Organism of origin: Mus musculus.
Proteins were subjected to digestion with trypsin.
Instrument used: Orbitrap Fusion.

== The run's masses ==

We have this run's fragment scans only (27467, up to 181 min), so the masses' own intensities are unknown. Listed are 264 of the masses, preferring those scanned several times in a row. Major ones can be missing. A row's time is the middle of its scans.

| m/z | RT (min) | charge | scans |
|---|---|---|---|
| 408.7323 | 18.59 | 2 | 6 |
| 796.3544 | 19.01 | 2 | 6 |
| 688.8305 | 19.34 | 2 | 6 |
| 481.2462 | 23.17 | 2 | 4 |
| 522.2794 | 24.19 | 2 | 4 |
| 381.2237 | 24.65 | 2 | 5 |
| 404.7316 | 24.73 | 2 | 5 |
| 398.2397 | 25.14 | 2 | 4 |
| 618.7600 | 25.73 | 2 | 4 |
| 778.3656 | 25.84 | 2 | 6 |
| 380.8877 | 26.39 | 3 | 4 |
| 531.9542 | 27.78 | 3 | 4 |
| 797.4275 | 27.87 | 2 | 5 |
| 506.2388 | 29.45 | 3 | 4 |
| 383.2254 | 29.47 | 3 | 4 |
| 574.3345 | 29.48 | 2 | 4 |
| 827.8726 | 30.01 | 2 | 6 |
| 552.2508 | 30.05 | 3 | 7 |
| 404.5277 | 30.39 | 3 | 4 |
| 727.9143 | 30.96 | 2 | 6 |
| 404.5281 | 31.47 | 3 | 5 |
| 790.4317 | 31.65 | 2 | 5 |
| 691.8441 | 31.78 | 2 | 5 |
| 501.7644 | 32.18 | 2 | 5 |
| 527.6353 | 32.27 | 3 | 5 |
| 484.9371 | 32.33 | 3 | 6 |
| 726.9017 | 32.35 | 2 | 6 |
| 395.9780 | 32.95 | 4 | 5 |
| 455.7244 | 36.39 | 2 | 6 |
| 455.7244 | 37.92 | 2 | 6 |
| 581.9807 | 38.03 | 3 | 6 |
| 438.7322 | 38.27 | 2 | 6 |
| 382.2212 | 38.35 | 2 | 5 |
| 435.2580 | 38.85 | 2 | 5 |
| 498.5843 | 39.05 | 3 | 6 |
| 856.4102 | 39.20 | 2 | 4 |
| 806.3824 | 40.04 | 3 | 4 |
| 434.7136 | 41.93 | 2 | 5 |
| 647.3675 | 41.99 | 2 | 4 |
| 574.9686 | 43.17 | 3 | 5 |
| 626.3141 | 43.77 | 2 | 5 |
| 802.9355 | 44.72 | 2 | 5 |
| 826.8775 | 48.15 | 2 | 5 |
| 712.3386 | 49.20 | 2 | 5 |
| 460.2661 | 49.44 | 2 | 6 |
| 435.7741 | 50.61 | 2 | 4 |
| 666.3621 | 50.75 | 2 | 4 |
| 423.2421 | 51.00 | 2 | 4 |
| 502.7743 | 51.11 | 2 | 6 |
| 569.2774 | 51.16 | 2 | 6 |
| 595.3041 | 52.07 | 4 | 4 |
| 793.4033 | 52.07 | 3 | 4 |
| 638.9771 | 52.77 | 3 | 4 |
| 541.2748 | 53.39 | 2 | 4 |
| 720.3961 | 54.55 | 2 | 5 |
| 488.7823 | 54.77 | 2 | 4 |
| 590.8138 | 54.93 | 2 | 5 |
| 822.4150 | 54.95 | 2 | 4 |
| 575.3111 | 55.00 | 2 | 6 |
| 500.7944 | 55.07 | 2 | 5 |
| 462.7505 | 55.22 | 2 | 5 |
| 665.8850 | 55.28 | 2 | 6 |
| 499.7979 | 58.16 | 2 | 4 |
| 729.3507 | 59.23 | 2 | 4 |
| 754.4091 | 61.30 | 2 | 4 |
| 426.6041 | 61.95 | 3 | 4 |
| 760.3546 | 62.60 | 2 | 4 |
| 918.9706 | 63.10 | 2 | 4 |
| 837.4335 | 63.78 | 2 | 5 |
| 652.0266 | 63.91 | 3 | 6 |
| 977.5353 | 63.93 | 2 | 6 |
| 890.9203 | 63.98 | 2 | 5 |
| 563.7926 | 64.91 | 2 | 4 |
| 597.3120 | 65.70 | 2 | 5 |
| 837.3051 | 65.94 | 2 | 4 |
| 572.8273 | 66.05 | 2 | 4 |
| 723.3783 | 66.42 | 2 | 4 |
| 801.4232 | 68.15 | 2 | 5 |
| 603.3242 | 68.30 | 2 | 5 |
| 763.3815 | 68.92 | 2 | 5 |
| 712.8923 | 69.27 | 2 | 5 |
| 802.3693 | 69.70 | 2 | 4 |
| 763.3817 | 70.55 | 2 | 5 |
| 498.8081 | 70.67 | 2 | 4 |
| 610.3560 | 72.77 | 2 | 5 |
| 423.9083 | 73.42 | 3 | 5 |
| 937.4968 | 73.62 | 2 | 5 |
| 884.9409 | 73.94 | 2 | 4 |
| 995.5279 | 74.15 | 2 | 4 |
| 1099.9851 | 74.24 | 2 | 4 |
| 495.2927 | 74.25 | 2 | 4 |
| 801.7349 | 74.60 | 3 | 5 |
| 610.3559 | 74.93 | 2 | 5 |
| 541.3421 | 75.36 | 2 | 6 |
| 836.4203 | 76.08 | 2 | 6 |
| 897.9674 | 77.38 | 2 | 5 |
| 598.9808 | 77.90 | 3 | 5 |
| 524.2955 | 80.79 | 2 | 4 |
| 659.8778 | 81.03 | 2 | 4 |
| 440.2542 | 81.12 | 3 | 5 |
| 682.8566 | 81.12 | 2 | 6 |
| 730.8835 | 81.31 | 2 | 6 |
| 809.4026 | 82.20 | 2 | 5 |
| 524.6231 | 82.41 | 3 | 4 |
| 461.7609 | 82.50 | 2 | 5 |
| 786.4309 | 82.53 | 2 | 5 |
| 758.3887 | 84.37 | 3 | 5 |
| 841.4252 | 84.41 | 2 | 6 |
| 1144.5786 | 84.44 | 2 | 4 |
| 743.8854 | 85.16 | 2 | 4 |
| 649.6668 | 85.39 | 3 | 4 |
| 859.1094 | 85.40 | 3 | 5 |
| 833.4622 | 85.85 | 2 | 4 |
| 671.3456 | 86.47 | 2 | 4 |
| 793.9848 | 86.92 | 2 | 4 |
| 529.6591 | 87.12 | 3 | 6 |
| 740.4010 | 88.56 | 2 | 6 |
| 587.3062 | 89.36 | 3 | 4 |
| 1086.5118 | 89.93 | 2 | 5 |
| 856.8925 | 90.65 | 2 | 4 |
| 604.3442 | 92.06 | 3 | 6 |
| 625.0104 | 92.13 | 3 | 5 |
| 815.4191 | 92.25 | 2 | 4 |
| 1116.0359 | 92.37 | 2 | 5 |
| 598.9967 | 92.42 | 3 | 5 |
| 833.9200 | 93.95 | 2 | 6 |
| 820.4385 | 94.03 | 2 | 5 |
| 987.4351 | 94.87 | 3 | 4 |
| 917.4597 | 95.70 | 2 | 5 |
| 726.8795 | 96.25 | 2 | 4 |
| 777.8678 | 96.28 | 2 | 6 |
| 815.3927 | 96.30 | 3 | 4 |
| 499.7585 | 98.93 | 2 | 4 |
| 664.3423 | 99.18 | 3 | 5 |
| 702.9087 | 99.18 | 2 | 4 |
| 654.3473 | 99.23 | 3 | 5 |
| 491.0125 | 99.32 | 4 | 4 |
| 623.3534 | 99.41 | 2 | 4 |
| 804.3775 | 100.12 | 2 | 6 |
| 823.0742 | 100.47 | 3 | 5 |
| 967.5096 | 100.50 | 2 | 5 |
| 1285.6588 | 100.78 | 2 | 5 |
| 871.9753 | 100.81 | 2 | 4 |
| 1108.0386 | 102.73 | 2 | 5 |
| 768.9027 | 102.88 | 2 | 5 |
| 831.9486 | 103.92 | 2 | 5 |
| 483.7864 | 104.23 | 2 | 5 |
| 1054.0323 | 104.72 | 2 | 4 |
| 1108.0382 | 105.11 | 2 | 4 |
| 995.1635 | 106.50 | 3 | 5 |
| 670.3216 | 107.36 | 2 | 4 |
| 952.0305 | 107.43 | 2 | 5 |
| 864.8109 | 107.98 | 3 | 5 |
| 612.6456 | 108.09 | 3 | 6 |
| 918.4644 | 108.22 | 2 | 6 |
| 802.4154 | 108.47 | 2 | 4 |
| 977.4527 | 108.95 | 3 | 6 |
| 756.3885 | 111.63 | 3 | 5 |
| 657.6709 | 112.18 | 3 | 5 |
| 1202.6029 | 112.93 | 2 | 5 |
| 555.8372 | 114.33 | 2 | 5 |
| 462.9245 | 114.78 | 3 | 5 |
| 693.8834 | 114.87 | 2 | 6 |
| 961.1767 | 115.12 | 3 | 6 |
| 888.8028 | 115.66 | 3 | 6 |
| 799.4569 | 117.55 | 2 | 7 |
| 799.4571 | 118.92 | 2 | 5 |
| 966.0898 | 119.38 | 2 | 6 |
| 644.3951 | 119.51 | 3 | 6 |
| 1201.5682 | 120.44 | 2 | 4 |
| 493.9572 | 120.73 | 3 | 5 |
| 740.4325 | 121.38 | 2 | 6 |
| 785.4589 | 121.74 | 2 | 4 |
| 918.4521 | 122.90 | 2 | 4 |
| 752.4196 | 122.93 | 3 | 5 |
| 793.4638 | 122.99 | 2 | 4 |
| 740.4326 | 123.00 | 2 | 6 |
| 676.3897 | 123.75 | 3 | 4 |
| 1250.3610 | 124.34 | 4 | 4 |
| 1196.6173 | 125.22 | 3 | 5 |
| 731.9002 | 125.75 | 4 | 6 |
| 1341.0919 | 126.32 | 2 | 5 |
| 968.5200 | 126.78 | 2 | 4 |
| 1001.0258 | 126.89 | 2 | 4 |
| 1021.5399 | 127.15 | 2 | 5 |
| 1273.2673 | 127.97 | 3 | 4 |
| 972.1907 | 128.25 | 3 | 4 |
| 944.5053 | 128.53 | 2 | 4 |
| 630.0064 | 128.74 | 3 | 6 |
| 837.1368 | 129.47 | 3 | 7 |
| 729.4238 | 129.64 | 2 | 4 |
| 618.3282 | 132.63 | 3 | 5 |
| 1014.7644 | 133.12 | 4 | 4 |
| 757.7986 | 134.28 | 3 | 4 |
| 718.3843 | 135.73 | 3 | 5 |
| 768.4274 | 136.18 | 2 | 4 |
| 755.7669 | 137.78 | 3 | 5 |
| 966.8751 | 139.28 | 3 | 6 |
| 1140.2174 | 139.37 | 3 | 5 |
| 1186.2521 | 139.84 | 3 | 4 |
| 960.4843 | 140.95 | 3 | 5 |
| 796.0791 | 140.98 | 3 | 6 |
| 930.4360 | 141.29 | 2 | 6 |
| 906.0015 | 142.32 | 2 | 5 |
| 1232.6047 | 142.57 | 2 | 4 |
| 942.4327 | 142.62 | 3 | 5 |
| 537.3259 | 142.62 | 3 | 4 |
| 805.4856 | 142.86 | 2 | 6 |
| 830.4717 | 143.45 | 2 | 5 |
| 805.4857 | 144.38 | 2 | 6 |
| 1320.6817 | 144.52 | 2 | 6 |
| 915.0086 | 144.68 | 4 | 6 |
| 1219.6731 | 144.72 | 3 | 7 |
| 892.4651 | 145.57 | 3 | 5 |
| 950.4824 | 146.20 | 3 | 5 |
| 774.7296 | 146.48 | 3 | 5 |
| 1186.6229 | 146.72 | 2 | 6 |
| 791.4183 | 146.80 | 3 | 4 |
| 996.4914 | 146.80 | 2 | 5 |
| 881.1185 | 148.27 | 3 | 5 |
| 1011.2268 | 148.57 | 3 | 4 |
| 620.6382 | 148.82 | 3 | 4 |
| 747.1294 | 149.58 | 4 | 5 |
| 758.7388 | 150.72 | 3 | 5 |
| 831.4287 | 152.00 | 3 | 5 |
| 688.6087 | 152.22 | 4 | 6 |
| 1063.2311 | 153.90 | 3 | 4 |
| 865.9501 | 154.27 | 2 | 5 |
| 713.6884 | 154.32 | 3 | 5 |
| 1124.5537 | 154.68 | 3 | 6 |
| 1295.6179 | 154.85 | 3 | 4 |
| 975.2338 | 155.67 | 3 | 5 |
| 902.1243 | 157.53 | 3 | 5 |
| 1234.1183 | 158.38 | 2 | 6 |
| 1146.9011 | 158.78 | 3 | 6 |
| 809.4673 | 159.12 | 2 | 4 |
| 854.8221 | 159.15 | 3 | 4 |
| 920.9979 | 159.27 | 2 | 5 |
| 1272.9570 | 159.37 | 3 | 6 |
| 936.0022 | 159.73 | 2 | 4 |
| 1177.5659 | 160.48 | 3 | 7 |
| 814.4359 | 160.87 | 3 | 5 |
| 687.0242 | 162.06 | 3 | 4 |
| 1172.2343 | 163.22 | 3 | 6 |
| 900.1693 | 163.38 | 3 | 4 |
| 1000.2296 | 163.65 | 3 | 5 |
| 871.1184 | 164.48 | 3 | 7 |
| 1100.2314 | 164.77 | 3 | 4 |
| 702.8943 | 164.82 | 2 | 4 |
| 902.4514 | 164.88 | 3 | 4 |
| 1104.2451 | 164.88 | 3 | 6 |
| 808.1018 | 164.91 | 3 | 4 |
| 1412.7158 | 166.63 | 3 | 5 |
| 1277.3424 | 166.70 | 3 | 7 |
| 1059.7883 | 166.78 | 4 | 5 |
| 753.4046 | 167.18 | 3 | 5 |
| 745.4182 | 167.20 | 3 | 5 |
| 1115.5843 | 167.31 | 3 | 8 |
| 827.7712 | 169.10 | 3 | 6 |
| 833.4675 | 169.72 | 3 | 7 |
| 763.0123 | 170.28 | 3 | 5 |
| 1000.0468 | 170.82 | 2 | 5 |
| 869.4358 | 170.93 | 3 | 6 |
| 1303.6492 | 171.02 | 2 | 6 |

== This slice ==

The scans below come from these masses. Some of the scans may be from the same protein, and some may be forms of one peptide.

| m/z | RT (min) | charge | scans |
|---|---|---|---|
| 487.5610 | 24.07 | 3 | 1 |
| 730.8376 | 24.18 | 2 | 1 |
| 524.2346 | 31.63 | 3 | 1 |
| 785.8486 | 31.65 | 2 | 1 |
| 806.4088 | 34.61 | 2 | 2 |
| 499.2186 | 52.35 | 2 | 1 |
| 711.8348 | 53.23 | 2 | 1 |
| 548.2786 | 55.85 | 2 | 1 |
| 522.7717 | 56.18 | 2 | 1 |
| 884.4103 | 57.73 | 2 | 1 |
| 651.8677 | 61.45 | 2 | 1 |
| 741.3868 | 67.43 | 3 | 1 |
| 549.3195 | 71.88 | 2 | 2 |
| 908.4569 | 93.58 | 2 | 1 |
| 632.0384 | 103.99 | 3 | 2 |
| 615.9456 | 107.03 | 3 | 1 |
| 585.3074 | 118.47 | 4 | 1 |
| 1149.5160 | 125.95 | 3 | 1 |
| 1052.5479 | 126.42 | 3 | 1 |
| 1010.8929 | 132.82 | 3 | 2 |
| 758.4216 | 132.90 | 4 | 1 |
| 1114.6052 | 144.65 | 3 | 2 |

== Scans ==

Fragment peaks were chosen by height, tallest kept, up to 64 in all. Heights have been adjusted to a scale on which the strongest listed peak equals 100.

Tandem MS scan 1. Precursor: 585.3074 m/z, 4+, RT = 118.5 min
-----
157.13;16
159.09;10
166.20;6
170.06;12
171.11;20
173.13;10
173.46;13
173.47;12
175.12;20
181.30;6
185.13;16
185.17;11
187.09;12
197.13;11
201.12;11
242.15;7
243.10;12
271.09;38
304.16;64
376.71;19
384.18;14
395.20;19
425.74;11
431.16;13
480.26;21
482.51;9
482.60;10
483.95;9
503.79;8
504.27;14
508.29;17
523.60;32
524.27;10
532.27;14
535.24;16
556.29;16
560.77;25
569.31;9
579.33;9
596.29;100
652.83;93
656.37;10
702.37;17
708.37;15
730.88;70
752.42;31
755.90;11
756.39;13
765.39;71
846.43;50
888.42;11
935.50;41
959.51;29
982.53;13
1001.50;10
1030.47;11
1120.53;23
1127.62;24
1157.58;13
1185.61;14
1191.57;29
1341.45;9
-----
Ions assigned: [(175.12, "y1 +R"), (304.16, "y2 +E"), (532.27, "y4 +LD"), (846.43, "y7 +GEK"), (959.51, "y8 +I"), (480.26, "y8²⁺"), (1120.53, "y9 +C[+58.0055]"), (560.77, "y9²⁺"), (1191.57, "y10 +A"), (596.29, "y10²⁺"), (652.83, "y11²⁺ +I"), (702.37, "y12²⁺ +V"), (730.88, "y13²⁺ +G"), (395.20, "b4"), (508.29, "b5 +L"), (579.33, "b6 +A"), (708.37, "b7 +E"), (765.39, "b8 +G"), (935.50, "b10 +LG"), (157.13, "int(AL-CO)"), (171.11, "int(GL)"), (185.13, "int(AL)")]
ID: VSHALAEGLGVIAC[+58.0055]IGEKLDER [very likely, 90%]

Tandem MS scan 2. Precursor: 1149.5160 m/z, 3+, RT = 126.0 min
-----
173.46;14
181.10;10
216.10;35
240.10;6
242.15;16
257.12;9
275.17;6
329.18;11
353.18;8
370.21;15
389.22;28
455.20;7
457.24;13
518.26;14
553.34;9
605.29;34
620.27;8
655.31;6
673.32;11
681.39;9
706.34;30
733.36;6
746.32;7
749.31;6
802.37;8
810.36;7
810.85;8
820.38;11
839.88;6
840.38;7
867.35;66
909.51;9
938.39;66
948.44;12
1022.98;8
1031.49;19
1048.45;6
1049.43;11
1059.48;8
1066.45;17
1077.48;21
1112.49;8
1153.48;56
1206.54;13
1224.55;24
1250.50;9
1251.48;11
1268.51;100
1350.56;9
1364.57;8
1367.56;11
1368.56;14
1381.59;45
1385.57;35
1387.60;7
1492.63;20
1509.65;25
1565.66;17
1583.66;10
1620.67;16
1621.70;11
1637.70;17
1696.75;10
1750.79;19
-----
Ions assigned: [(275.17, "y2 +QK"), (389.22, "y3 +N"), (518.26, "y4 +E"), (605.29, "y5 +S"), (706.34, "y6 +T"), (867.35, "y7 +C[+58.0055]"), (938.39, "y8 +A"), (1066.45, "y9 +Q"), (1153.48, "y10 +S"), (1268.51, "y11 +D"), (1381.59, "y12 +L"), (1509.65, "y13 +Q"), (1637.70, "y14 +Q"), (1750.79, "y15 +L"), (1031.49, "y18²⁺ +PTI"), (1387.60, "y23²⁺"), (216.10, "b2 +SQ"), (329.18, "b3 +I"), (457.24, "b5 +GA"), (673.32, "b7 +SE"), (820.38, "b8 +F"), (948.44, "b9 +Q"), (1077.48, "b10 +E"), (1224.55, "b11 +F"), (1385.57, "b12 +C[+58.0055]"), (1583.66, "b14 +PT"), (1696.75, "b15 +I"), (1048.45, "y9-H2O"), (1049.43, "y9-NH3"), (1250.50, "y11-H2O"), (1251.48, "y11-NH3"), (1364.57, "y12-NH3"), (1492.63, "y13-NH3"), (746.32, "y13-H2O²⁺"), (1620.67, "y14-NH3"), (810.36, "y14-H2O²⁺"), (810.85, "y14-NH3²⁺"), (1022.98, "y18-NH3²⁺"), (655.31, "b7-H2O"), (802.37, "b8-H2O"), (1059.48, "b10-H2O"), (1206.54, "b11-H2O"), (1367.56, "b12-H2O"), (1565.66, "b14-H2O"), (242.15, "int(QI)"), (257.12, "int(QQ)"), (370.21, "int(LQQ)"), (553.34, "int(PTILQ)"), (681.39, "int(PTILQQ)"), (1368.56, "b12-H2O iso1"), (1621.70, "y14-NH3 iso1")]
ID: SQIGASEFQEFC[+58.0055]PTILQQLDSQAC[+58.0055]TSENQK [very likely, 90%]

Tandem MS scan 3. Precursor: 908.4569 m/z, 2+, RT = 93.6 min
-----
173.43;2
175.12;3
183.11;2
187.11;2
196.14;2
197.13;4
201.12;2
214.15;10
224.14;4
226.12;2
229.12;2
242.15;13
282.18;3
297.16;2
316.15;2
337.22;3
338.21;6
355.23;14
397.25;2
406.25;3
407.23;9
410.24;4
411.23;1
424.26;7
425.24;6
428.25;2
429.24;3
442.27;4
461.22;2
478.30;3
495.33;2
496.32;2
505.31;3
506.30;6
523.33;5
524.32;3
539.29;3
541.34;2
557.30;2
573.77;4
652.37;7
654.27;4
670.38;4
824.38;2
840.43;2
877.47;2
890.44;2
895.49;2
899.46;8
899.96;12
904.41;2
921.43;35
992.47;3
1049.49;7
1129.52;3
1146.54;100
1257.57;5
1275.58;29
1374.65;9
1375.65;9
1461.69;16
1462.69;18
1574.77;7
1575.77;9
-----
Ions assigned: [(175.12, "y1 +R"), (654.27, "y5"), (824.38, "y7 +GL"), (921.43, "y8 +P"), (461.22, "y8²⁺"), (992.47, "y9 +A"), (1049.49, "y10 +G"), (1146.54, "y11 +P"), (573.77, "y11²⁺"), (1275.58, "y12 +E"), (1374.65, "y13 +V"), (1461.69, "y14 +S"), (1574.77, "y15 +L"), (242.15, "b2 +QL"), (355.23, "b3 +L"), (442.27, "b4 +S"), (541.34, "b5 +V"), (670.38, "b6 +E"), (895.49, "b9 +PGA"), (904.41, "y8-NH3"), (1129.52, "y11-NH3"), (1257.57, "y12-H2O"), (224.14, "b2-H2O"), (337.22, "b3-H2O"), (338.21, "b3-NH3"), (424.26, "b4-H2O"), (425.24, "b4-NH3"), (523.33, "b5-H2O"), (652.37, "b6-H2O"), (214.15, "a2"), (899.46, "precursor-H2O²⁺"), (183.11, "int(LS-H2O)"), (187.11, "int(SV)"), (201.12, "int(LS)"), (226.12, "int(PGA)"), (229.12, "int(VE)"), (316.15, "int(SVE)"), (429.24, "int(LSVE)"), (899.96, "precursor-H2O²⁺ iso1"), (1375.65, "y13 iso1"), (1462.69, "y14 iso1"), (1575.77, "y15 iso1")]
ID: QLLSVEPGAPGLGNC[+58.0055]FR [very likely, 90%]

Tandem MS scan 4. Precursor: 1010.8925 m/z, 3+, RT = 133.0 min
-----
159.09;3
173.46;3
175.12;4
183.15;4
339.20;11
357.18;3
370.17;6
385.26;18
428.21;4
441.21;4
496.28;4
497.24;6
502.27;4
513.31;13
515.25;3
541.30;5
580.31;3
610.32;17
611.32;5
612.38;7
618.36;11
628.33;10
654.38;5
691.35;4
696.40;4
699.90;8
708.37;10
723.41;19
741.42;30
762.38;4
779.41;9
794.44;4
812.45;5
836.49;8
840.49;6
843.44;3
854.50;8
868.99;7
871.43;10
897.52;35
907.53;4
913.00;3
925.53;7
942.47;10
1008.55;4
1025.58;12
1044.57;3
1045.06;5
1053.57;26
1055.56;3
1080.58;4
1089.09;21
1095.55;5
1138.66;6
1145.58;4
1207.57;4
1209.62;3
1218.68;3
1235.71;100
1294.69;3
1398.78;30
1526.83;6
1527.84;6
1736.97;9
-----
Ions assigned: [(175.12, "y1 +R"), (385.26, "y3 +PL"), (513.31, "y4 +Q"), (612.38, "y5 +V"), (840.49, "y7 +VE"), (897.52, "y8 +G"), (1025.58, "y9 +Q"), (1138.66, "y10 +L"), (1235.71, "y11 +P"), (618.36, "y11²⁺"), (1398.78, "y12 +Y"), (699.90, "y12²⁺"), (1526.83, "y13 +Q"), (1736.97, "y15 +PL"), (868.99, "y15²⁺"), (1053.57, "y19²⁺"), (1089.09, "y20²⁺ +A"), (515.25, "b5"), (628.33, "b6 +L"), (741.42, "b7 +L"), (854.50, "b8 +I"), (925.53, "b9 +A"), (1294.69, "b13"), (1008.55, "y9-NH3"), (1218.68, "y11-NH3"), (1044.57, "y19-H2O²⁺"), (1045.06, "y19-NH3²⁺"), (1080.58, "y20-NH3²⁺"), (497.24, "b5-H2O"), (610.32, "b6-H2O"), (723.41, "b7-H2O"), (836.49, "b8-H2O"), (907.53, "b9-H2O"), (339.20, "int(PLQ)"), (357.18, "int(DQL)"), (370.17, "int(PANS)"), (428.21, "int(LADQ)"), (502.27, "int(PLQY)"), (580.31, "int(PANSPL)"), (611.32, "b6-H2O iso1"), (1527.84, "y13 iso1")]
ID: SLADQLLIAPANSPLQYPLQGVEVQPLR [near certain, 99%]

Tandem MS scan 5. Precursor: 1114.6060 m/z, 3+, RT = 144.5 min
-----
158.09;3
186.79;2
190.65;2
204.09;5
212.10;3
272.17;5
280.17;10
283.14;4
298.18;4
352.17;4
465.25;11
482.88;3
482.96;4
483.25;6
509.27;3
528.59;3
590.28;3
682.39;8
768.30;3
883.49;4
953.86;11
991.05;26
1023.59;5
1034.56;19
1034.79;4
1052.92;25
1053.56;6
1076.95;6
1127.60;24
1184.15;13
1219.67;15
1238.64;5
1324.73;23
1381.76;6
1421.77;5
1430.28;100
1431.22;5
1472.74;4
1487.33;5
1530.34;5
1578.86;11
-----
Ions assigned: [(272.17, "y2 +PR"), (682.39, "y6"), (1023.59, "y9 +LLD"), (991.05, "y18²⁺"), (1034.56, "y19²⁺ +S"), (1127.60, "y20²⁺ +W"), (1184.15, "y21²⁺ +L"), (1219.67, "y22²⁺ +A"), (1324.73, "y24²⁺ +PL"), (1381.76, "y25²⁺ +N"), (1430.28, "y26²⁺ +P"), (1530.34, "y28²⁺ +SL"), (1578.86, "y29²⁺ +P"), (1052.92, "y29³⁺"), (283.14, "b3 +NAP"), (483.25, "b5 +SL"), (1421.77, "y26-NH3²⁺"), (352.17, "b4-H2O"), (465.25, "b5-H2O"), (158.09, "a2"), (212.10, "int(PN)"), (280.17, "int(PSL-H2O)"), (298.18, "int(PSL)"), (509.27, "int(PSLPN)")]
ID: NAPSLPNPLALWSPPQGPPRLDLLDLAPEPR [very likely, 90%]

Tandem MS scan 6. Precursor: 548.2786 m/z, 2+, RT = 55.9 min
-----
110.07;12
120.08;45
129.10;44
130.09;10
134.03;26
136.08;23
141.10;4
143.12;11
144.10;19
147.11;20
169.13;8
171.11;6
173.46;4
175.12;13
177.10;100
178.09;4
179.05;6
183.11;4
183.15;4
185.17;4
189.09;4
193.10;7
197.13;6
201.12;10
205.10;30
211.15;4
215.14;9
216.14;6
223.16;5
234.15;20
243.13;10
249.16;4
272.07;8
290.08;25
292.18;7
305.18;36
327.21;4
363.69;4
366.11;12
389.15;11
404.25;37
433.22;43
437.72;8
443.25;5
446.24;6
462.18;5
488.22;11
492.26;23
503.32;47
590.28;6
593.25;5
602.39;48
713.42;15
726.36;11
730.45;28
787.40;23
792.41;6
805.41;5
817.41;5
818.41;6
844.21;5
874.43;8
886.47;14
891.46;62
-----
Ions assigned: [(147.11, "y1 +K"), (234.15, "y2 +S"), (305.18, "y3 +A"), (404.25, "y4 +V"), (503.32, "y5 +V"), (602.39, "y6 +V"), (730.45, "y7 +Q"), (891.46, "y8 +C[+58.0055]"), (446.24, "y8²⁺"), (205.10, "b2 +GF"), (366.11, "b3 +C[+58.0055]"), (593.25, "b5 +QV"), (129.10, "y1-H2O"), (130.09, "y1-NH3"), (216.14, "y2-H2O"), (713.42, "y7-NH3"), (874.43, "y8-NH3"), (437.72, "y8-NH3²⁺"), (177.10, "a2"), (143.12, "int(VA-CO)"), (171.11, "int(VA)"), (290.08, "int(C[+58.0055]Q)"), (327.21, "int(QVV)"), (389.15, "int(C[+58.0055]QV)"), (488.22, "int(C[+58.0055]QVV)"), (120.08, "imm(F)")]
ID: GFC[+58.0055]QVVVASK [very likely, 90%]

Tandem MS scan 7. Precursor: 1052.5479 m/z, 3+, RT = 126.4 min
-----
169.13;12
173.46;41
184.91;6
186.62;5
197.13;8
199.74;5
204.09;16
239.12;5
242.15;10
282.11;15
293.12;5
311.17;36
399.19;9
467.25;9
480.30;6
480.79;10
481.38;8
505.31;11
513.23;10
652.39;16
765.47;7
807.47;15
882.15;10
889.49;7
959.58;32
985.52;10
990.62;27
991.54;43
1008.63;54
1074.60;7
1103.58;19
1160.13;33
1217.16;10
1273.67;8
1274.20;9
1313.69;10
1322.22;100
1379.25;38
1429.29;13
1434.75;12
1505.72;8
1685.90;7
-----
Ions assigned: [(959.58, "y8"), (480.30, "y8²⁺"), (889.49, "y15²⁺"), (1103.58, "y18²⁺ +NWQ"), (1160.13, "y19²⁺ +L"), (1322.22, "y22²⁺ +PNI"), (1379.25, "y23²⁺ +N"), (399.19, "b4"), (513.23, "b5 +N"), (1313.69, "y22-NH3²⁺"), (282.11, "b3-H2O"), (169.13, "int(PV-CO)"), (197.13, "int(PV)"), (311.17, "int(PVN)")]
ID: DSPVNPNILNWQALNYEIN(+0.98)GYVVIRPR [very likely, 85%]

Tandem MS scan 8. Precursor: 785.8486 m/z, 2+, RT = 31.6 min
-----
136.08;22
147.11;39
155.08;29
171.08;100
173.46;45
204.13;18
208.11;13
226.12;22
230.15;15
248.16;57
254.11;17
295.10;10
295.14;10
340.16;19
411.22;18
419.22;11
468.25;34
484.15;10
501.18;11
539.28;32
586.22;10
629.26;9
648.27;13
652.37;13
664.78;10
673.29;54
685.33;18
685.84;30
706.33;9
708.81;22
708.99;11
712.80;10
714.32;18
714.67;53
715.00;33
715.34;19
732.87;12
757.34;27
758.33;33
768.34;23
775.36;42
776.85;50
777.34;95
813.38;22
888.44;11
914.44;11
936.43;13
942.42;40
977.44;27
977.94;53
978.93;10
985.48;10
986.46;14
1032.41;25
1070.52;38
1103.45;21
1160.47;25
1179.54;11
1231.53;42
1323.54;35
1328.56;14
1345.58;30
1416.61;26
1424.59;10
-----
Ions assigned: [(147.11, "y1 +K"), (248.16, "y2 +T"), (411.22, "y3 +Y"), (468.25, "y4 +G"), (539.28, "y5 +A"), (652.37, "y6 +I"), (813.38, "y7 +C[+58.0055]"), (942.42, "y8 +E"), (1070.52, "y9 +K"), (1231.53, "y10 +C[+58.0055]"), (1345.58, "y11 +N"), (673.29, "y11²⁺"), (1416.61, "y12 +A"), (708.81, "y12²⁺"), (757.34, "y13²⁺ +P"), (155.08, "b2 +GP"), (226.12, "b3 +A"), (340.16, "b4 +N"), (501.18, "b5 +C[+58.0055]"), (629.26, "b6 +K"), (1032.41, "b9 +EC[+58.0055]I"), (1103.45, "b10 +A"), (1160.47, "b11 +G"), (1323.54, "b12 +Y"), (1424.59, "b13 +T"), (712.80, "b13²⁺"), (230.15, "y2-H2O"), (1328.56, "y11-NH3"), (664.78, "y11-NH3²⁺"), (208.11, "b3-H2O"), (484.15, "b5-NH3"), (776.85, "precursor-H2O²⁺"), (777.34, "precursor-NH3²⁺"), (136.08, "imm(Y)")]
ID: GPANC[+58.0055]KEC[+58.0055]IAGYTK [very likely, 90%]

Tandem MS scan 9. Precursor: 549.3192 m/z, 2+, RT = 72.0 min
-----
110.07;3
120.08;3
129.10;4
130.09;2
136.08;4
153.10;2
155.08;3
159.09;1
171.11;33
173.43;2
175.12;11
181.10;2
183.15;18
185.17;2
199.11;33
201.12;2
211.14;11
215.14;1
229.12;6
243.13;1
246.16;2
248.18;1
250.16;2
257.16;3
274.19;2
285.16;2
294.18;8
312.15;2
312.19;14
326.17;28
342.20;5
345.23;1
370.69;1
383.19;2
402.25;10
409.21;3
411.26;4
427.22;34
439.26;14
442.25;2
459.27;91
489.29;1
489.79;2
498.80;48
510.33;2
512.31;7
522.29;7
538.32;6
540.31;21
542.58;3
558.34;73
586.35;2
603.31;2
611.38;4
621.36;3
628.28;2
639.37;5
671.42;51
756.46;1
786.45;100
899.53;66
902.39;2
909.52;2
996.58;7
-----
Ions assigned: [(175.12, "y1 +R"), (274.19, "y2 +V"), (345.23, "y3 +A"), (402.25, "y4 +G"), (459.27, "y5 +G"), (558.34, "y6 +V"), (671.42, "y7 +L"), (786.45, "y8 +D"), (899.53, "y9 +L"), (996.58, "y10 +P"), (498.80, "y10²⁺"), (199.11, "b2 +TP"), (312.19, "b3 +L"), (427.22, "b4 +D"), (540.31, "b5 +L"), (639.37, "b6 +V"), (257.16, "y2-NH3"), (442.25, "y5-NH3"), (489.79, "y10-H2O²⁺"), (181.10, "b2-H2O"), (294.18, "b3-H2O"), (409.21, "b4-H2O"), (522.29, "b5-H2O"), (621.36, "b6-H2O"), (171.11, "a2"), (512.31, "a5"), (611.38, "a6"), (183.15, "int(PL-CO)"), (201.12, "int(LD-CO)"), (211.14, "int(PL)"), (229.12, "int(LD)"), (285.16, "int(VGGA)"), (326.17, "int(PLD)"), (342.20, "int(LDL)"), (439.26, "int(PLDL)"), (538.32, "int(PLDLV)")]
ID: TPLDLVGGAVR [near certain, 99%]

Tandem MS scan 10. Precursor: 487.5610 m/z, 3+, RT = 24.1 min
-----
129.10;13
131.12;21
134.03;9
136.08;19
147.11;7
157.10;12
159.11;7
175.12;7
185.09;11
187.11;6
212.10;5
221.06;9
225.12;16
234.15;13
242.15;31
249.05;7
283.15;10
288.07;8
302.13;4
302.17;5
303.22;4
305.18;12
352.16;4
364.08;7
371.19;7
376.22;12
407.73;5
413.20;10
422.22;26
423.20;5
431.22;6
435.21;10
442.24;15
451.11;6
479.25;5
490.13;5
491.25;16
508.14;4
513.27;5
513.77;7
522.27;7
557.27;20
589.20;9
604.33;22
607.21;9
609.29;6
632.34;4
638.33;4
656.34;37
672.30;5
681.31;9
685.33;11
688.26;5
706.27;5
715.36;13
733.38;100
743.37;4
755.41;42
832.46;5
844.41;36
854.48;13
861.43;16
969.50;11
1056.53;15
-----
Ions assigned: [(147.11, "y1 +K"), (234.15, "y2 +S"), (305.18, "y3 +A"), (442.24, "y4 +H"), (557.27, "y5 +D"), (656.34, "y6 +V"), (755.41, "y7 +V"), (854.48, "y8 +V"), (969.50, "y9 +D"), (1056.53, "y10 +S"), (681.31, "y13²⁺ +GSC[+58.0055]"), (157.10, "b2 +VG"), (607.21, "b6"), (706.27, "b7 +V"), (638.33, "y6-H2O"), (672.30, "y13-H2O²⁺"), (589.20, "b6-H2O"), (688.26, "b7-H2O"), (129.10, "a2"), (302.13, "int(SDV)"), (352.16, "int(VDH)"), (364.08, "int(C[+58.0055]SD)"), (423.20, "int(VDHA)"), (451.11, "int(SC[+58.0055]SD)")]
ID: VGSC[+58.0055]SDVVVDHASK [very likely, 90%]
Likely co-fragmented peptide: LQELDAASK, charge 2, m/z 487.76; its peaks: b2 242.15, b3 371.19, y4 376.22, y5 491.25, y6 604.33, y7 733.38, y8 861.43

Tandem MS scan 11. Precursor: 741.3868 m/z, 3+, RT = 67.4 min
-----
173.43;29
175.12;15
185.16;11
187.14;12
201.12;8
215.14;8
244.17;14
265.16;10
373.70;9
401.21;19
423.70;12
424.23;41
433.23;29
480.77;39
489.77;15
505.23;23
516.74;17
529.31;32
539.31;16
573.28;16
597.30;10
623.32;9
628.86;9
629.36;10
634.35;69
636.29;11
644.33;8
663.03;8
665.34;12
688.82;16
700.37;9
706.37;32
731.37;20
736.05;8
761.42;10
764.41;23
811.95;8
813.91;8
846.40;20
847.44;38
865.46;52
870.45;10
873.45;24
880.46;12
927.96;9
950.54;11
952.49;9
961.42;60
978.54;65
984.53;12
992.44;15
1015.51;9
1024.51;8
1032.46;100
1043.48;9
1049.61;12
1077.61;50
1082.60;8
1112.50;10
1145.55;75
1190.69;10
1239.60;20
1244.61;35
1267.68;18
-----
Ions assigned: [(175.12, "y1 +R"), (401.21, "y3 +PE"), (529.31, "y4 +K"), (265.16, "y4²⁺"), (644.33, "y5 +D"), (731.37, "y6 +S"), (846.40, "y7 +D"), (423.70, "y7²⁺"), (961.42, "y8 +D"), (1032.46, "y9 +A"), (516.74, "y9²⁺"), (1145.55, "y10 +I"), (573.28, "y10²⁺"), (1244.61, "y11 +V"), (665.34, "b5"), (764.41, "b6 +V"), (865.46, "b7 +T"), (433.23, "b7²⁺"), (978.54, "b8 +I"), (489.77, "b8²⁺"), (1077.61, "b9 +V"), (539.31, "b9²⁺"), (1190.69, "b10 +I"), (1024.51, "b18²⁺"), (373.70, "b6-H2O²⁺"), (424.23, "b7-H2O²⁺"), (480.77, "b8-H2O²⁺"), (1015.51, "b18-H2O²⁺"), (950.54, "a8"), (1049.61, "a9"), (187.14, "int(TI-CO)"), (201.12, "int(TV)"), (215.14, "int(TI)")]
ID: RFYPTVTIVIADDSDKPER [near certain, 99%]

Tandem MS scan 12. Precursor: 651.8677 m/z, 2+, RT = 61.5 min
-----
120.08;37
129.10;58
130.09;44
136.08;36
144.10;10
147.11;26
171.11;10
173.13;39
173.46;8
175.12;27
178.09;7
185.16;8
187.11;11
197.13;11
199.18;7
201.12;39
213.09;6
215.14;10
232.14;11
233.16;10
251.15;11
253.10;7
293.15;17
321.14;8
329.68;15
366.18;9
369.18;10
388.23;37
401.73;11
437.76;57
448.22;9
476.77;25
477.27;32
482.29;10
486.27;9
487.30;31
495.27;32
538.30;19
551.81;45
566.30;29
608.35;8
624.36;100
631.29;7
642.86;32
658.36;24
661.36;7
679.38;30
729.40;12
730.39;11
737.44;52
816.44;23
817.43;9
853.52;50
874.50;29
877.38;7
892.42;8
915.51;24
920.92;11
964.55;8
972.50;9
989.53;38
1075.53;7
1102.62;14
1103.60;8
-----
Ions assigned: [(175.12, "y1 +R"), (232.14, "y2 +G"), (388.23, "y4 +GV"), (487.30, "y5 +V"), (624.36, "y6 +H"), (737.44, "y7 +L"), (874.50, "y8 +H"), (437.76, "y8²⁺"), (989.53, "y9 +D"), (495.27, "y9²⁺"), (1102.62, "y10 +L"), (551.81, "y10²⁺"), (608.35, "y11²⁺ +L"), (201.12, "b2 +SL"), (566.30, "b5 +LDH"), (679.38, "b6 +L"), (816.44, "b7 +H"), (915.51, "b8 +V"), (486.27, "y9-H2O²⁺"), (661.36, "b6-H2O"), (173.13, "a2"), (538.30, "a5"), (642.86, "precursor-H2O²⁺"), (251.15, "int(HL)"), (253.10, "int(DH)"), (366.18, "int(LDH)"), (1103.60, "y10 iso1")]
ID: SLLDHLHVGVGR [near certain, 99%]

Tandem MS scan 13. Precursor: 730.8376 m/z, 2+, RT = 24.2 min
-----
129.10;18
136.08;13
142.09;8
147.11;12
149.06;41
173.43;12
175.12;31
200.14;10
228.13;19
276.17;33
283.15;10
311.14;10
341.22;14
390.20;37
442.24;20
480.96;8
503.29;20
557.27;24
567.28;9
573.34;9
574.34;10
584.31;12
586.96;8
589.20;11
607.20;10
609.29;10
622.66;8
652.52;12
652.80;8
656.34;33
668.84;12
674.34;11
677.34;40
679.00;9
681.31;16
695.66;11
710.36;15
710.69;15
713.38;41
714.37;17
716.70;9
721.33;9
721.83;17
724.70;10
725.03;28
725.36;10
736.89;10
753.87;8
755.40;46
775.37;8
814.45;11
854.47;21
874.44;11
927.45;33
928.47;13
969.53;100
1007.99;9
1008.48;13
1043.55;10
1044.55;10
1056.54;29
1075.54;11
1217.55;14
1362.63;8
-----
The same neutral mass as scan 10, in a different charge state and at about the same time. Recurring here: that scan's y1, y4, y5, y6, y7, y8, y10 and y13²⁺.
Ions assigned: [(147.11, "y1 +K"), (442.24, "y4 +HAS"), (557.27, "y5 +D"), (656.34, "y6 +V"), (755.40, "y7 +V"), (854.47, "y8 +V"), (1056.54, "y10 +SD"), (1217.55, "y11 +C[+58.0055]"), (609.29, "y11²⁺"), (652.80, "y12²⁺ +S"), (681.31, "y13²⁺ +G"), (607.20, "b6"), (589.20, "b6-H2O"), (129.10, "a2"), (721.83, "precursor-H2O²⁺")]
ID: VGSC[+58.0055]SDVVVDHASK [very likely, 90%]

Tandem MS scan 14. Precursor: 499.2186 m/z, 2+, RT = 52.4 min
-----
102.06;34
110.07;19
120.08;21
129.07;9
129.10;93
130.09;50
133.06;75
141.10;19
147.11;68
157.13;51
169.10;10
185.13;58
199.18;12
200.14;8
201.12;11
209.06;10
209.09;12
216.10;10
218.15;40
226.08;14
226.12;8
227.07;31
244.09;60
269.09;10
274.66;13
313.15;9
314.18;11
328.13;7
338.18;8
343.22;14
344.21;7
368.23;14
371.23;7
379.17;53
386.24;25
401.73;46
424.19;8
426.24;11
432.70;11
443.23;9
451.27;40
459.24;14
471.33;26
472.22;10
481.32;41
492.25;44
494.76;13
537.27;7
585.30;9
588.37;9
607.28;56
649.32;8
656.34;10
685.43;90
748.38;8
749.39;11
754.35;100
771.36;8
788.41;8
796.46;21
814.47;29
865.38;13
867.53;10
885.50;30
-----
Ions assigned: [(147.11, "y1 +K"), (218.15, "y2 +A"), (379.17, "y3 +C[+58.0055]"), (492.25, "y4 +I"), (607.28, "y5 +D"), (754.35, "y6 +F"), (244.09, "b2 +DQ"), (129.10, "y1-H2O"), (130.09, "y1-NH3"), (200.14, "y2-H2O"), (201.12, "y2-NH3"), (865.38, "y7-NH3"), (432.70, "y7-H2O²⁺"), (226.08, "b2-H2O"), (227.07, "b2-NH3"), (216.10, "a2"), (120.08, "imm(F)")]
ID: DQFDIC[+58.0055]AK [very likely, 90%]

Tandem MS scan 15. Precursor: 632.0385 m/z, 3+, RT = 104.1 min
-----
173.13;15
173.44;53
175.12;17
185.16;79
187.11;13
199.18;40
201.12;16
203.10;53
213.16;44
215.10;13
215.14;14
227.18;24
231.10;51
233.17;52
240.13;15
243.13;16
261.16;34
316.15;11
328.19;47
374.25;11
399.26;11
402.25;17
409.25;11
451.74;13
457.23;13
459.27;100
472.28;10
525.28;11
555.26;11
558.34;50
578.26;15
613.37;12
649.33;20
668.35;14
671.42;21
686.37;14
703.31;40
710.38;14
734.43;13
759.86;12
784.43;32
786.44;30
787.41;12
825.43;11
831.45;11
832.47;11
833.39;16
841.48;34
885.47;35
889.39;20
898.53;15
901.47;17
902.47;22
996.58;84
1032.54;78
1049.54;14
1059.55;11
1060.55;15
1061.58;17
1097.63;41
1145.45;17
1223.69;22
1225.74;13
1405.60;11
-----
Against scan 9, this peptide measures about 796.47 Da heavier. The peaks in common include scan 9's y1, y4, y5, y6, y7, y8 and y10. Moved by the same mass: scan 9's b4 to 1223.69 (b11 here).
Ions assigned: [(175.12, "y1 +R"), (402.25, "y4 +GAV"), (459.27, "y5 +G"), (558.34, "y6 +V"), (671.42, "y7 +L"), (786.44, "y8 +D"), (996.58, "y10 +PL"), (1097.63, "y11 +T"), (1225.74, "y12 +K"), (613.37, "y12²⁺"), (734.43, "y14²⁺ +LE"), (841.48, "y16²⁺ +DV"), (213.16, "b2 +LV"), (328.19, "b3 +D"), (898.53, "b8"), (1223.69, "b11 +PLD"), (832.47, "y16-H2O²⁺"), (409.25, "b4-H2O"), (185.16, "a2"), (187.11, "int(VD-CO)"), (215.10, "int(VD)"), (215.14, "int(LE-CO)"), (243.13, "int(LE)"), (457.23, "int(DVLE)"), (472.28, "int(LEKT)")]
ID: LVDVLEKTPLDLVGGAVR [near certain, 99%]

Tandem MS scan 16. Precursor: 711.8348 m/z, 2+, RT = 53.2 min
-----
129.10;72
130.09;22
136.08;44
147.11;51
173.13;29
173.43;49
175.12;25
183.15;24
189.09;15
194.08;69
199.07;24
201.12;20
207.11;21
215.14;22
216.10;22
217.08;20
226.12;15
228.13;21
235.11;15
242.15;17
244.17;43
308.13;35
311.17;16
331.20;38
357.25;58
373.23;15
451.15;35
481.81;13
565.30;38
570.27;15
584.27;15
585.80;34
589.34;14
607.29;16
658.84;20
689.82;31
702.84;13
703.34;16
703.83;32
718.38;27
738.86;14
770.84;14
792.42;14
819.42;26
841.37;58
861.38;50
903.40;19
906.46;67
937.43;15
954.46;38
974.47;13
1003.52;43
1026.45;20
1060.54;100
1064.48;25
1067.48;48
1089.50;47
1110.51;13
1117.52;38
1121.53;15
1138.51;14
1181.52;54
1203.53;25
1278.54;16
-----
Ions assigned: [(147.11, "y1 +K"), (357.25, "y3 +PI"), (589.34, "y5 +TM"), (718.38, "y6 +E"), (819.42, "y7 +T"), (906.46, "y8 +S"), (1067.48, "y9 +C[+58.0055]"), (1181.52, "y10 +N"), (242.15, "b3 +AGL"), (129.10, "y1-H2O"), (130.09, "y1-NH3"), (702.84, "precursor-H2O²⁺"), (703.34, "precursor-H2O²⁺ iso1")]
ID: AGLNC[+58.0055]STETMPIK [very likely, 90%]

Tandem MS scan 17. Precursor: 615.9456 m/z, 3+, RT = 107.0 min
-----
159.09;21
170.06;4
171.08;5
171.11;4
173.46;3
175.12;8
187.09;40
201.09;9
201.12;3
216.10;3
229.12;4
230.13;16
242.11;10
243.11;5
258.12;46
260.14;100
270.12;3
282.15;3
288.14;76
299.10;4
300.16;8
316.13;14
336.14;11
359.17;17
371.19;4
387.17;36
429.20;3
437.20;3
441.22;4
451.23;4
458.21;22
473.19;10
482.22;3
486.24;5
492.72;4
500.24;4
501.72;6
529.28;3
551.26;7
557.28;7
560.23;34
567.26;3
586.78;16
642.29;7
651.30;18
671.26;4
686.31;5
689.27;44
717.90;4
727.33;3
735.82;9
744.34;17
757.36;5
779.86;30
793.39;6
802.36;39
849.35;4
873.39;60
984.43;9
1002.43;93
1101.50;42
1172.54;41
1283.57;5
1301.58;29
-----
Ions assigned: [(175.12, "y1 +R"), (336.14, "y2 +C[+58.0055]"), (473.19, "y3 +H"), (560.23, "y4 +S"), (689.27, "y5 +E"), (802.36, "y6 +L"), (873.39, "y7 +A"), (437.20, "y7²⁺"), (1002.43, "y8 +E"), (501.72, "y8²⁺"), (1101.50, "y9 +V"), (551.26, "y9²⁺"), (1172.54, "y10 +A"), (586.78, "y10²⁺"), (1301.58, "y11 +E"), (651.30, "y11²⁺"), (744.34, "y12²⁺ +W"), (779.86, "y13²⁺ +A"), (288.14, "b2 +TW"), (359.17, "b3 +A"), (671.26, "y5-H2O"), (984.43, "y8-H2O"), (492.72, "y8-H2O²⁺"), (1283.57, "y11-H2O"), (642.29, "y11-H2O²⁺"), (735.82, "y12-NH3²⁺"), (270.12, "b2-H2O"), (727.33, "b6-H2O"), (260.14, "a2"), (171.11, "int(AV)"), (201.09, "int(EA)"), (201.12, "int(VE-CO)"), (229.12, "int(VE)"), (230.13, "int(WA-CO)"), (258.12, "int(WA)"), (282.15, "int(EAV-H2O)"), (300.16, "int(EAV)"), (316.13, "int(WE)"), (371.19, "int(AVEA)"), (387.17, "int(AWE)"), (429.20, "int(EAVE)"), (458.21, "int(AWEA)"), (486.24, "int(WEAV)"), (159.09, "imm(W)")]
ID: TWAWEAVEALESHC[+58.0055]R [very likely, 90%]

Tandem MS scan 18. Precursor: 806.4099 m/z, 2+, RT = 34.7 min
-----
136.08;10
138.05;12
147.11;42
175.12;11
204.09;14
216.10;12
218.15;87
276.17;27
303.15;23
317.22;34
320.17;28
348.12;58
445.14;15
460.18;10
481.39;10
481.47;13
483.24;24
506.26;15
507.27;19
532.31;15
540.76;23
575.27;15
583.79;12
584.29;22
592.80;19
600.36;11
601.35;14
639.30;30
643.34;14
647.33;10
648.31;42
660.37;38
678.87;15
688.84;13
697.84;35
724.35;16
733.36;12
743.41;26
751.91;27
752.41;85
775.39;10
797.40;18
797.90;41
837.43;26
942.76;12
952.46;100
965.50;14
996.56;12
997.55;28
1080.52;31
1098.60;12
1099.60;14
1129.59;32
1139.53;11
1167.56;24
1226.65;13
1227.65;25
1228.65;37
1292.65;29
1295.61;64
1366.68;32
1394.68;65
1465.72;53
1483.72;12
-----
Ions assigned: [(147.11, "y1 +K"), (218.15, "y2 +A"), (317.22, "y3 +V"), (532.31, "y5 +SQ"), (660.37, "y6 +Q"), (1129.59, "y11"), (1292.65, "y12 +Y"), (320.17, "b2 +YR"), (483.24, "b3 +Y"), (724.35, "b6 +PGS"), (837.43, "b7 +L"), (952.46, "b8 +D"), (1080.52, "b9 +Q"), (540.76, "b9²⁺"), (1167.56, "b10 +S"), (584.29, "b10²⁺"), (1295.61, "b11 +Q"), (648.31, "b11²⁺"), (1394.68, "b12 +V"), (697.84, "b12²⁺"), (1465.72, "b13 +A"), (733.36, "b13²⁺"), (643.34, "y6-NH3"), (303.15, "b2-NH3"), (575.27, "b10-H2O²⁺"), (639.30, "b11-H2O²⁺"), (688.84, "b12-H2O²⁺"), (1366.68, "a12"), (797.40, "precursor-H2O²⁺"), (797.90, "precursor-NH3²⁺"), (216.10, "int(QS)"), (136.08, "imm(Y)")]
ID: YRYPGSLDQSQVAK [near certain, 99%]

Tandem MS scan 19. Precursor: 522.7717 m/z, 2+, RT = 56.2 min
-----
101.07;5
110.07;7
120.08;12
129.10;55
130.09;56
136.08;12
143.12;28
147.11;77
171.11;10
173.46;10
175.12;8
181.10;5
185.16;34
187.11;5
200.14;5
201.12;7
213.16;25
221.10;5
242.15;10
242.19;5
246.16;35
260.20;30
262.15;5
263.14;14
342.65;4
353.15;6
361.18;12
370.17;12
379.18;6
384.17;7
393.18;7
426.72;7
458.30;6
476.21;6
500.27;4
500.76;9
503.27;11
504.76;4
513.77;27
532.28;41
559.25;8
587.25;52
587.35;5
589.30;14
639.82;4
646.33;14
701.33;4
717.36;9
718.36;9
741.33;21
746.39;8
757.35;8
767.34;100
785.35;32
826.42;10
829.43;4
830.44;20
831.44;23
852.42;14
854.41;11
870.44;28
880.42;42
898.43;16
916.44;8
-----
Ions assigned: [(147.11, "y1 +K"), (260.20, "y2 +L"), (342.65, "b5²⁺"), (785.35, "b6 +T"), (393.18, "b6²⁺"), (898.43, "b7 +L"), (129.10, "y1-H2O"), (130.09, "y1-NH3"), (242.19, "y2-H2O"), (767.34, "b6-H2O"), (384.17, "b6-H2O²⁺"), (880.42, "b7-H2O"), (757.35, "a6"), (870.44, "a7"), (513.77, "precursor-H2O²⁺"), (136.08, "imm(Y)")]
ID: NYKYDTLK [very likely, 90%]

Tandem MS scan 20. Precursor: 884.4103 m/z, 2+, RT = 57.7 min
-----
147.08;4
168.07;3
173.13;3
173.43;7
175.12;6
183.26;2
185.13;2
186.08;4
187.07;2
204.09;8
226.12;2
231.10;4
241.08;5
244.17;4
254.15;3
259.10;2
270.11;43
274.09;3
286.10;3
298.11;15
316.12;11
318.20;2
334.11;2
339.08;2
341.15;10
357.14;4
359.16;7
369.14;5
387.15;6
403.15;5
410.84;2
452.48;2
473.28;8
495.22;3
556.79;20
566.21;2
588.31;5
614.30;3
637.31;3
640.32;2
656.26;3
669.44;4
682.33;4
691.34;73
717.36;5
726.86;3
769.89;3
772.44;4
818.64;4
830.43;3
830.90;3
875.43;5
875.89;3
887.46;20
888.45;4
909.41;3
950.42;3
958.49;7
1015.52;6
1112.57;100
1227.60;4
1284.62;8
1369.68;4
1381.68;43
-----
Ions assigned: [(175.12, "y1 +R"), (473.28, "y4 +NLA"), (588.31, "y5 +D"), (717.36, "y6 +E"), (887.46, "y8 +GL"), (958.49, "y9 +A"), (1015.52, "y10 +G"), (1112.57, "y11 +P"), (556.79, "y11²⁺"), (1227.60, "y12 +D"), (614.30, "y12²⁺"), (1284.62, "y13 +G"), (1381.68, "y14 +P"), (691.34, "y14²⁺"), (726.86, "y15²⁺ +A"), (259.10, "b2 +EE"), (316.12, "b3 +G"), (387.15, "b4 +A"), (656.26, "b7 +PGD"), (682.33, "y14-H2O²⁺"), (241.08, "b2-H2O"), (298.11, "b3-H2O"), (369.14, "b4-H2O"), (231.10, "a2"), (359.16, "a4"), (875.89, "precursor-NH3²⁺"), (185.13, "int(LA)"), (187.07, "int(EG)"), (226.12, "int(GAP)"), (270.11, "int(PGD)"), (341.15, "int(APGD)"), (495.22, "int(PGDPGA)"), (888.45, "y8 iso1")]
ID: EEGAPGDPGAGLEDNLAR [near certain, 99%]

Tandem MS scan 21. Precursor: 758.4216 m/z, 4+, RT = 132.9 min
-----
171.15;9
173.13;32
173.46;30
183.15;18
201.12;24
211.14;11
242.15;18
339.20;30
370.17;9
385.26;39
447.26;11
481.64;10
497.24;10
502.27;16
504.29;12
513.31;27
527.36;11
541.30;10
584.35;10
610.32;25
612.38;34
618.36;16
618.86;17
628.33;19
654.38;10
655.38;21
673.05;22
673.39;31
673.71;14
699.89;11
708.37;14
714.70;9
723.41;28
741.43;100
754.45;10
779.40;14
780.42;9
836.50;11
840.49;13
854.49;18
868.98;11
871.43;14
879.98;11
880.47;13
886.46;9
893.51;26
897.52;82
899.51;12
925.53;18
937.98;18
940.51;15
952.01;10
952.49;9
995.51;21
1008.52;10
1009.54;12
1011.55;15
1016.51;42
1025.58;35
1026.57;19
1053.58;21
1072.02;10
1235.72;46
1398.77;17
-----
Same neutral mass as scan 4, at another charge and at about the same time. The peaks in common include scan 4's y8, y9, y11, y11²⁺, y12, y12²⁺, y15²⁺ and y19²⁺.
Ions assigned: [(385.26, "y3 +PLR"), (513.31, "y4 +Q"), (612.38, "y5 +V"), (840.49, "y7 +VE"), (897.52, "y8 +G"), (1025.58, "y9 +Q"), (1235.72, "y11 +PL"), (618.36, "y11²⁺"), (1398.77, "y12 +Y"), (699.89, "y12²⁺"), (868.98, "y15²⁺ +PLQ"), (1053.58, "y19²⁺"), (201.12, "b2 +SL"), (628.33, "b6"), (741.43, "b7 +L"), (854.49, "b8 +I"), (925.53, "b9 +A"), (504.29, "y9-H2O²⁺"), (497.24, "b5-H2O"), (610.32, "b6-H2O"), (723.41, "b7-H2O"), (836.50, "b8-H2O"), (173.13, "a2"), (183.15, "int(PL-CO)"), (211.14, "int(PL)"), (242.15, "int(QL)"), (339.20, "int(PLQ)"), (370.17, "int(PANS)"), (502.27, "int(PLQY)"), (618.86, "y11²⁺ iso1"), (1026.57, "y9 iso1")]
ID: SLADQLLIAPANSPLQYPLQGVEVQPLR [near certain, 99%]

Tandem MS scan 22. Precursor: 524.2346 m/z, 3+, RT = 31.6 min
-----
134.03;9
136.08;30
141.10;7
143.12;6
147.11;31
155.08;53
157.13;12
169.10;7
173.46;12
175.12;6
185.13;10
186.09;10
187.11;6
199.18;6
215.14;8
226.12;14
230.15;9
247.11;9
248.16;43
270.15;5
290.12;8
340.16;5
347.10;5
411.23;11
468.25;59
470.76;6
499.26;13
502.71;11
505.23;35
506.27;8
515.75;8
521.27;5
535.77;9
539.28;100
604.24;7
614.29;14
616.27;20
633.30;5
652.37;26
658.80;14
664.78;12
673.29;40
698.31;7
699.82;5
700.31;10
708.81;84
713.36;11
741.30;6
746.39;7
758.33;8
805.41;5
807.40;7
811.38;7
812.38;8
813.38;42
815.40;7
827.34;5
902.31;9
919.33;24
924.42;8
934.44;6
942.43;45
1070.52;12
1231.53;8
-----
Same neutral mass as scan 8, at another charge and at about the same time. The peaks in common include that scan's y5, y6, y7, y8, y9, y10, y11²⁺ and y12²⁺.
Ions assigned: [(147.11, "y1 +K"), (248.16, "y2 +T"), (411.23, "y3 +Y"), (468.25, "y4 +G"), (539.28, "y5 +A"), (270.15, "y5²⁺"), (652.37, "y6 +I"), (813.38, "y7 +C[+58.0055]"), (942.43, "y8 +E"), (1070.52, "y9 +K"), (535.77, "y9²⁺"), (1231.53, "y10 +C[+58.0055]"), (616.27, "y10²⁺"), (673.29, "y11²⁺ +N"), (708.81, "y12²⁺ +A"), (505.23, "y13³⁺ +P"), (155.08, "b2 +GP"), (226.12, "b3 +A"), (340.16, "b4 +N"), (919.33, "b8"), (230.15, "y2-H2O"), (521.27, "y5-H2O"), (924.42, "y8-H2O"), (664.78, "y11-NH3²⁺"), (741.30, "b7-NH3"), (902.31, "b8-NH3"), (141.10, "int(PA-CO)"), (157.13, "int(IA-CO)"), (169.10, "int(PA)"), (185.13, "int(IA)"), (186.09, "int(AN)"), (290.12, "int(C[+58.0055]K)"), (347.10, "int(ANC[+58.0055])"), (136.08, "imm(Y)")]
ID: GPANC[+58.0055]KEC[+58.0055]IAGYTK [very likely, 90%]

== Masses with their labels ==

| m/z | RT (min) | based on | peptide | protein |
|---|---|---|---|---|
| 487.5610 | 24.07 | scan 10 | VGSC[+58.0055]SDVVVDHASK | B4galnt1 |
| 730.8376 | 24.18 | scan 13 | VGSC[+58.0055]SDVVVDHASK | B4galnt1 |
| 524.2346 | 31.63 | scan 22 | GPANC[+58.0055]KEC[+58.0055]IAGYTK | Creld2 |
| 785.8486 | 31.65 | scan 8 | GPANC[+58.0055]KEC[+58.0055]IAGYTK | Creld2 |
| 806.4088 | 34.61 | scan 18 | YRYPGSLDQSQVAK | B4galnt1 |
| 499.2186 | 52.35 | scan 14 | DQFDIC[+58.0055]AK | Slc12a4 |
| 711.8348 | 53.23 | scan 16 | AGLNC[+58.0055]STETMPIK | Eif2s1 |
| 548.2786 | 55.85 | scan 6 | GFC[+58.0055]QVVVASK | Slc12a4 |
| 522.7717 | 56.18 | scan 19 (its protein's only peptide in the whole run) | NYKYDTLK | UPF0538 protein C2orf76 homolog (Q9CRW3) (rests on one peptide) |
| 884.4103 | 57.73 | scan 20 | EEGAPGDPGAGLEDNLAR | Man1a1 |
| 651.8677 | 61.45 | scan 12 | SLLDHLHVGVGR | Slc39a14 |
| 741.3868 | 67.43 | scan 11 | RFYPTVTIVIADDSDKPER | B4galnt1 |
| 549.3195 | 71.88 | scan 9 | TPLDLVGGAVR | B4galnt1 |
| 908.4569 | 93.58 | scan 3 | QLLSVEPGAPGLGNC[+58.0055]FR | B4galnt1 |
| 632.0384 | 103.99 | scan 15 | LVDVLEKTPLDLVGGAVR | B4galnt1 |
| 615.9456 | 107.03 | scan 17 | TWAWEAVEALESHC[+58.0055]R | Man1a1 |
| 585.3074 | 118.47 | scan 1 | VSHALAEGLGVIAC[+58.0055]IGEKLDER | Tpi1 |
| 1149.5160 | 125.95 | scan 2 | SQIGASEFQEFC[+58.0055]PTILQQLDSQAC[+58.0055]TSENQK | Slc39a14 |
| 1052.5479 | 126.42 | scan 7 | DSPVNPNILNWQALNYEIN(+0.98)GYVVIRPR | Apcs |
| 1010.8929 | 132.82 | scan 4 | SLADQLLIAPANSPLQYPLQGVEVQPLR | B4galnt1 |
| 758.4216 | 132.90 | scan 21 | SLADQLLIAPANSPLQYPLQGVEVQPLR | B4galnt1 |
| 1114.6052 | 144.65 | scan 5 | NAPSLPNPLALWSPPQGPPRLDLLDLAPEPR | B4galnt1 |

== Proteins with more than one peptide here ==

- Scans 2 and 12: 2 peptides of Metal cation symporter ZIP14 (Slc39a14, Q75N73). These scans cover residues 62-73 and 105-134 of its 489 residues.
- Scans 3, 4, 5, 9, 10, 11, 13, 15, 18 and 21: 8 peptides of Beta-1,4 N-acetylgalactosaminyltransferase 1 (B4galnt1, Q09200). These scans cover residues 29-59, 131-158, 301-319, 370-387, 398-414, 473-486 and 504-517 of its 533 residues.
- Scans 6 and 14: 2 peptides of Solute carrier family 12 member 4 (Slc12a4, Q9JIS8). These scans cover residues 318-325 and 760-769 of its 1085 residues.
- Scans 17 and 20: 2 peptides of Mannosyl-oligosaccharide 1,2-alpha-mannosidase IA (Man1a1, P45700). These scans cover residues 108-125 and 568-582 of its 655 residues.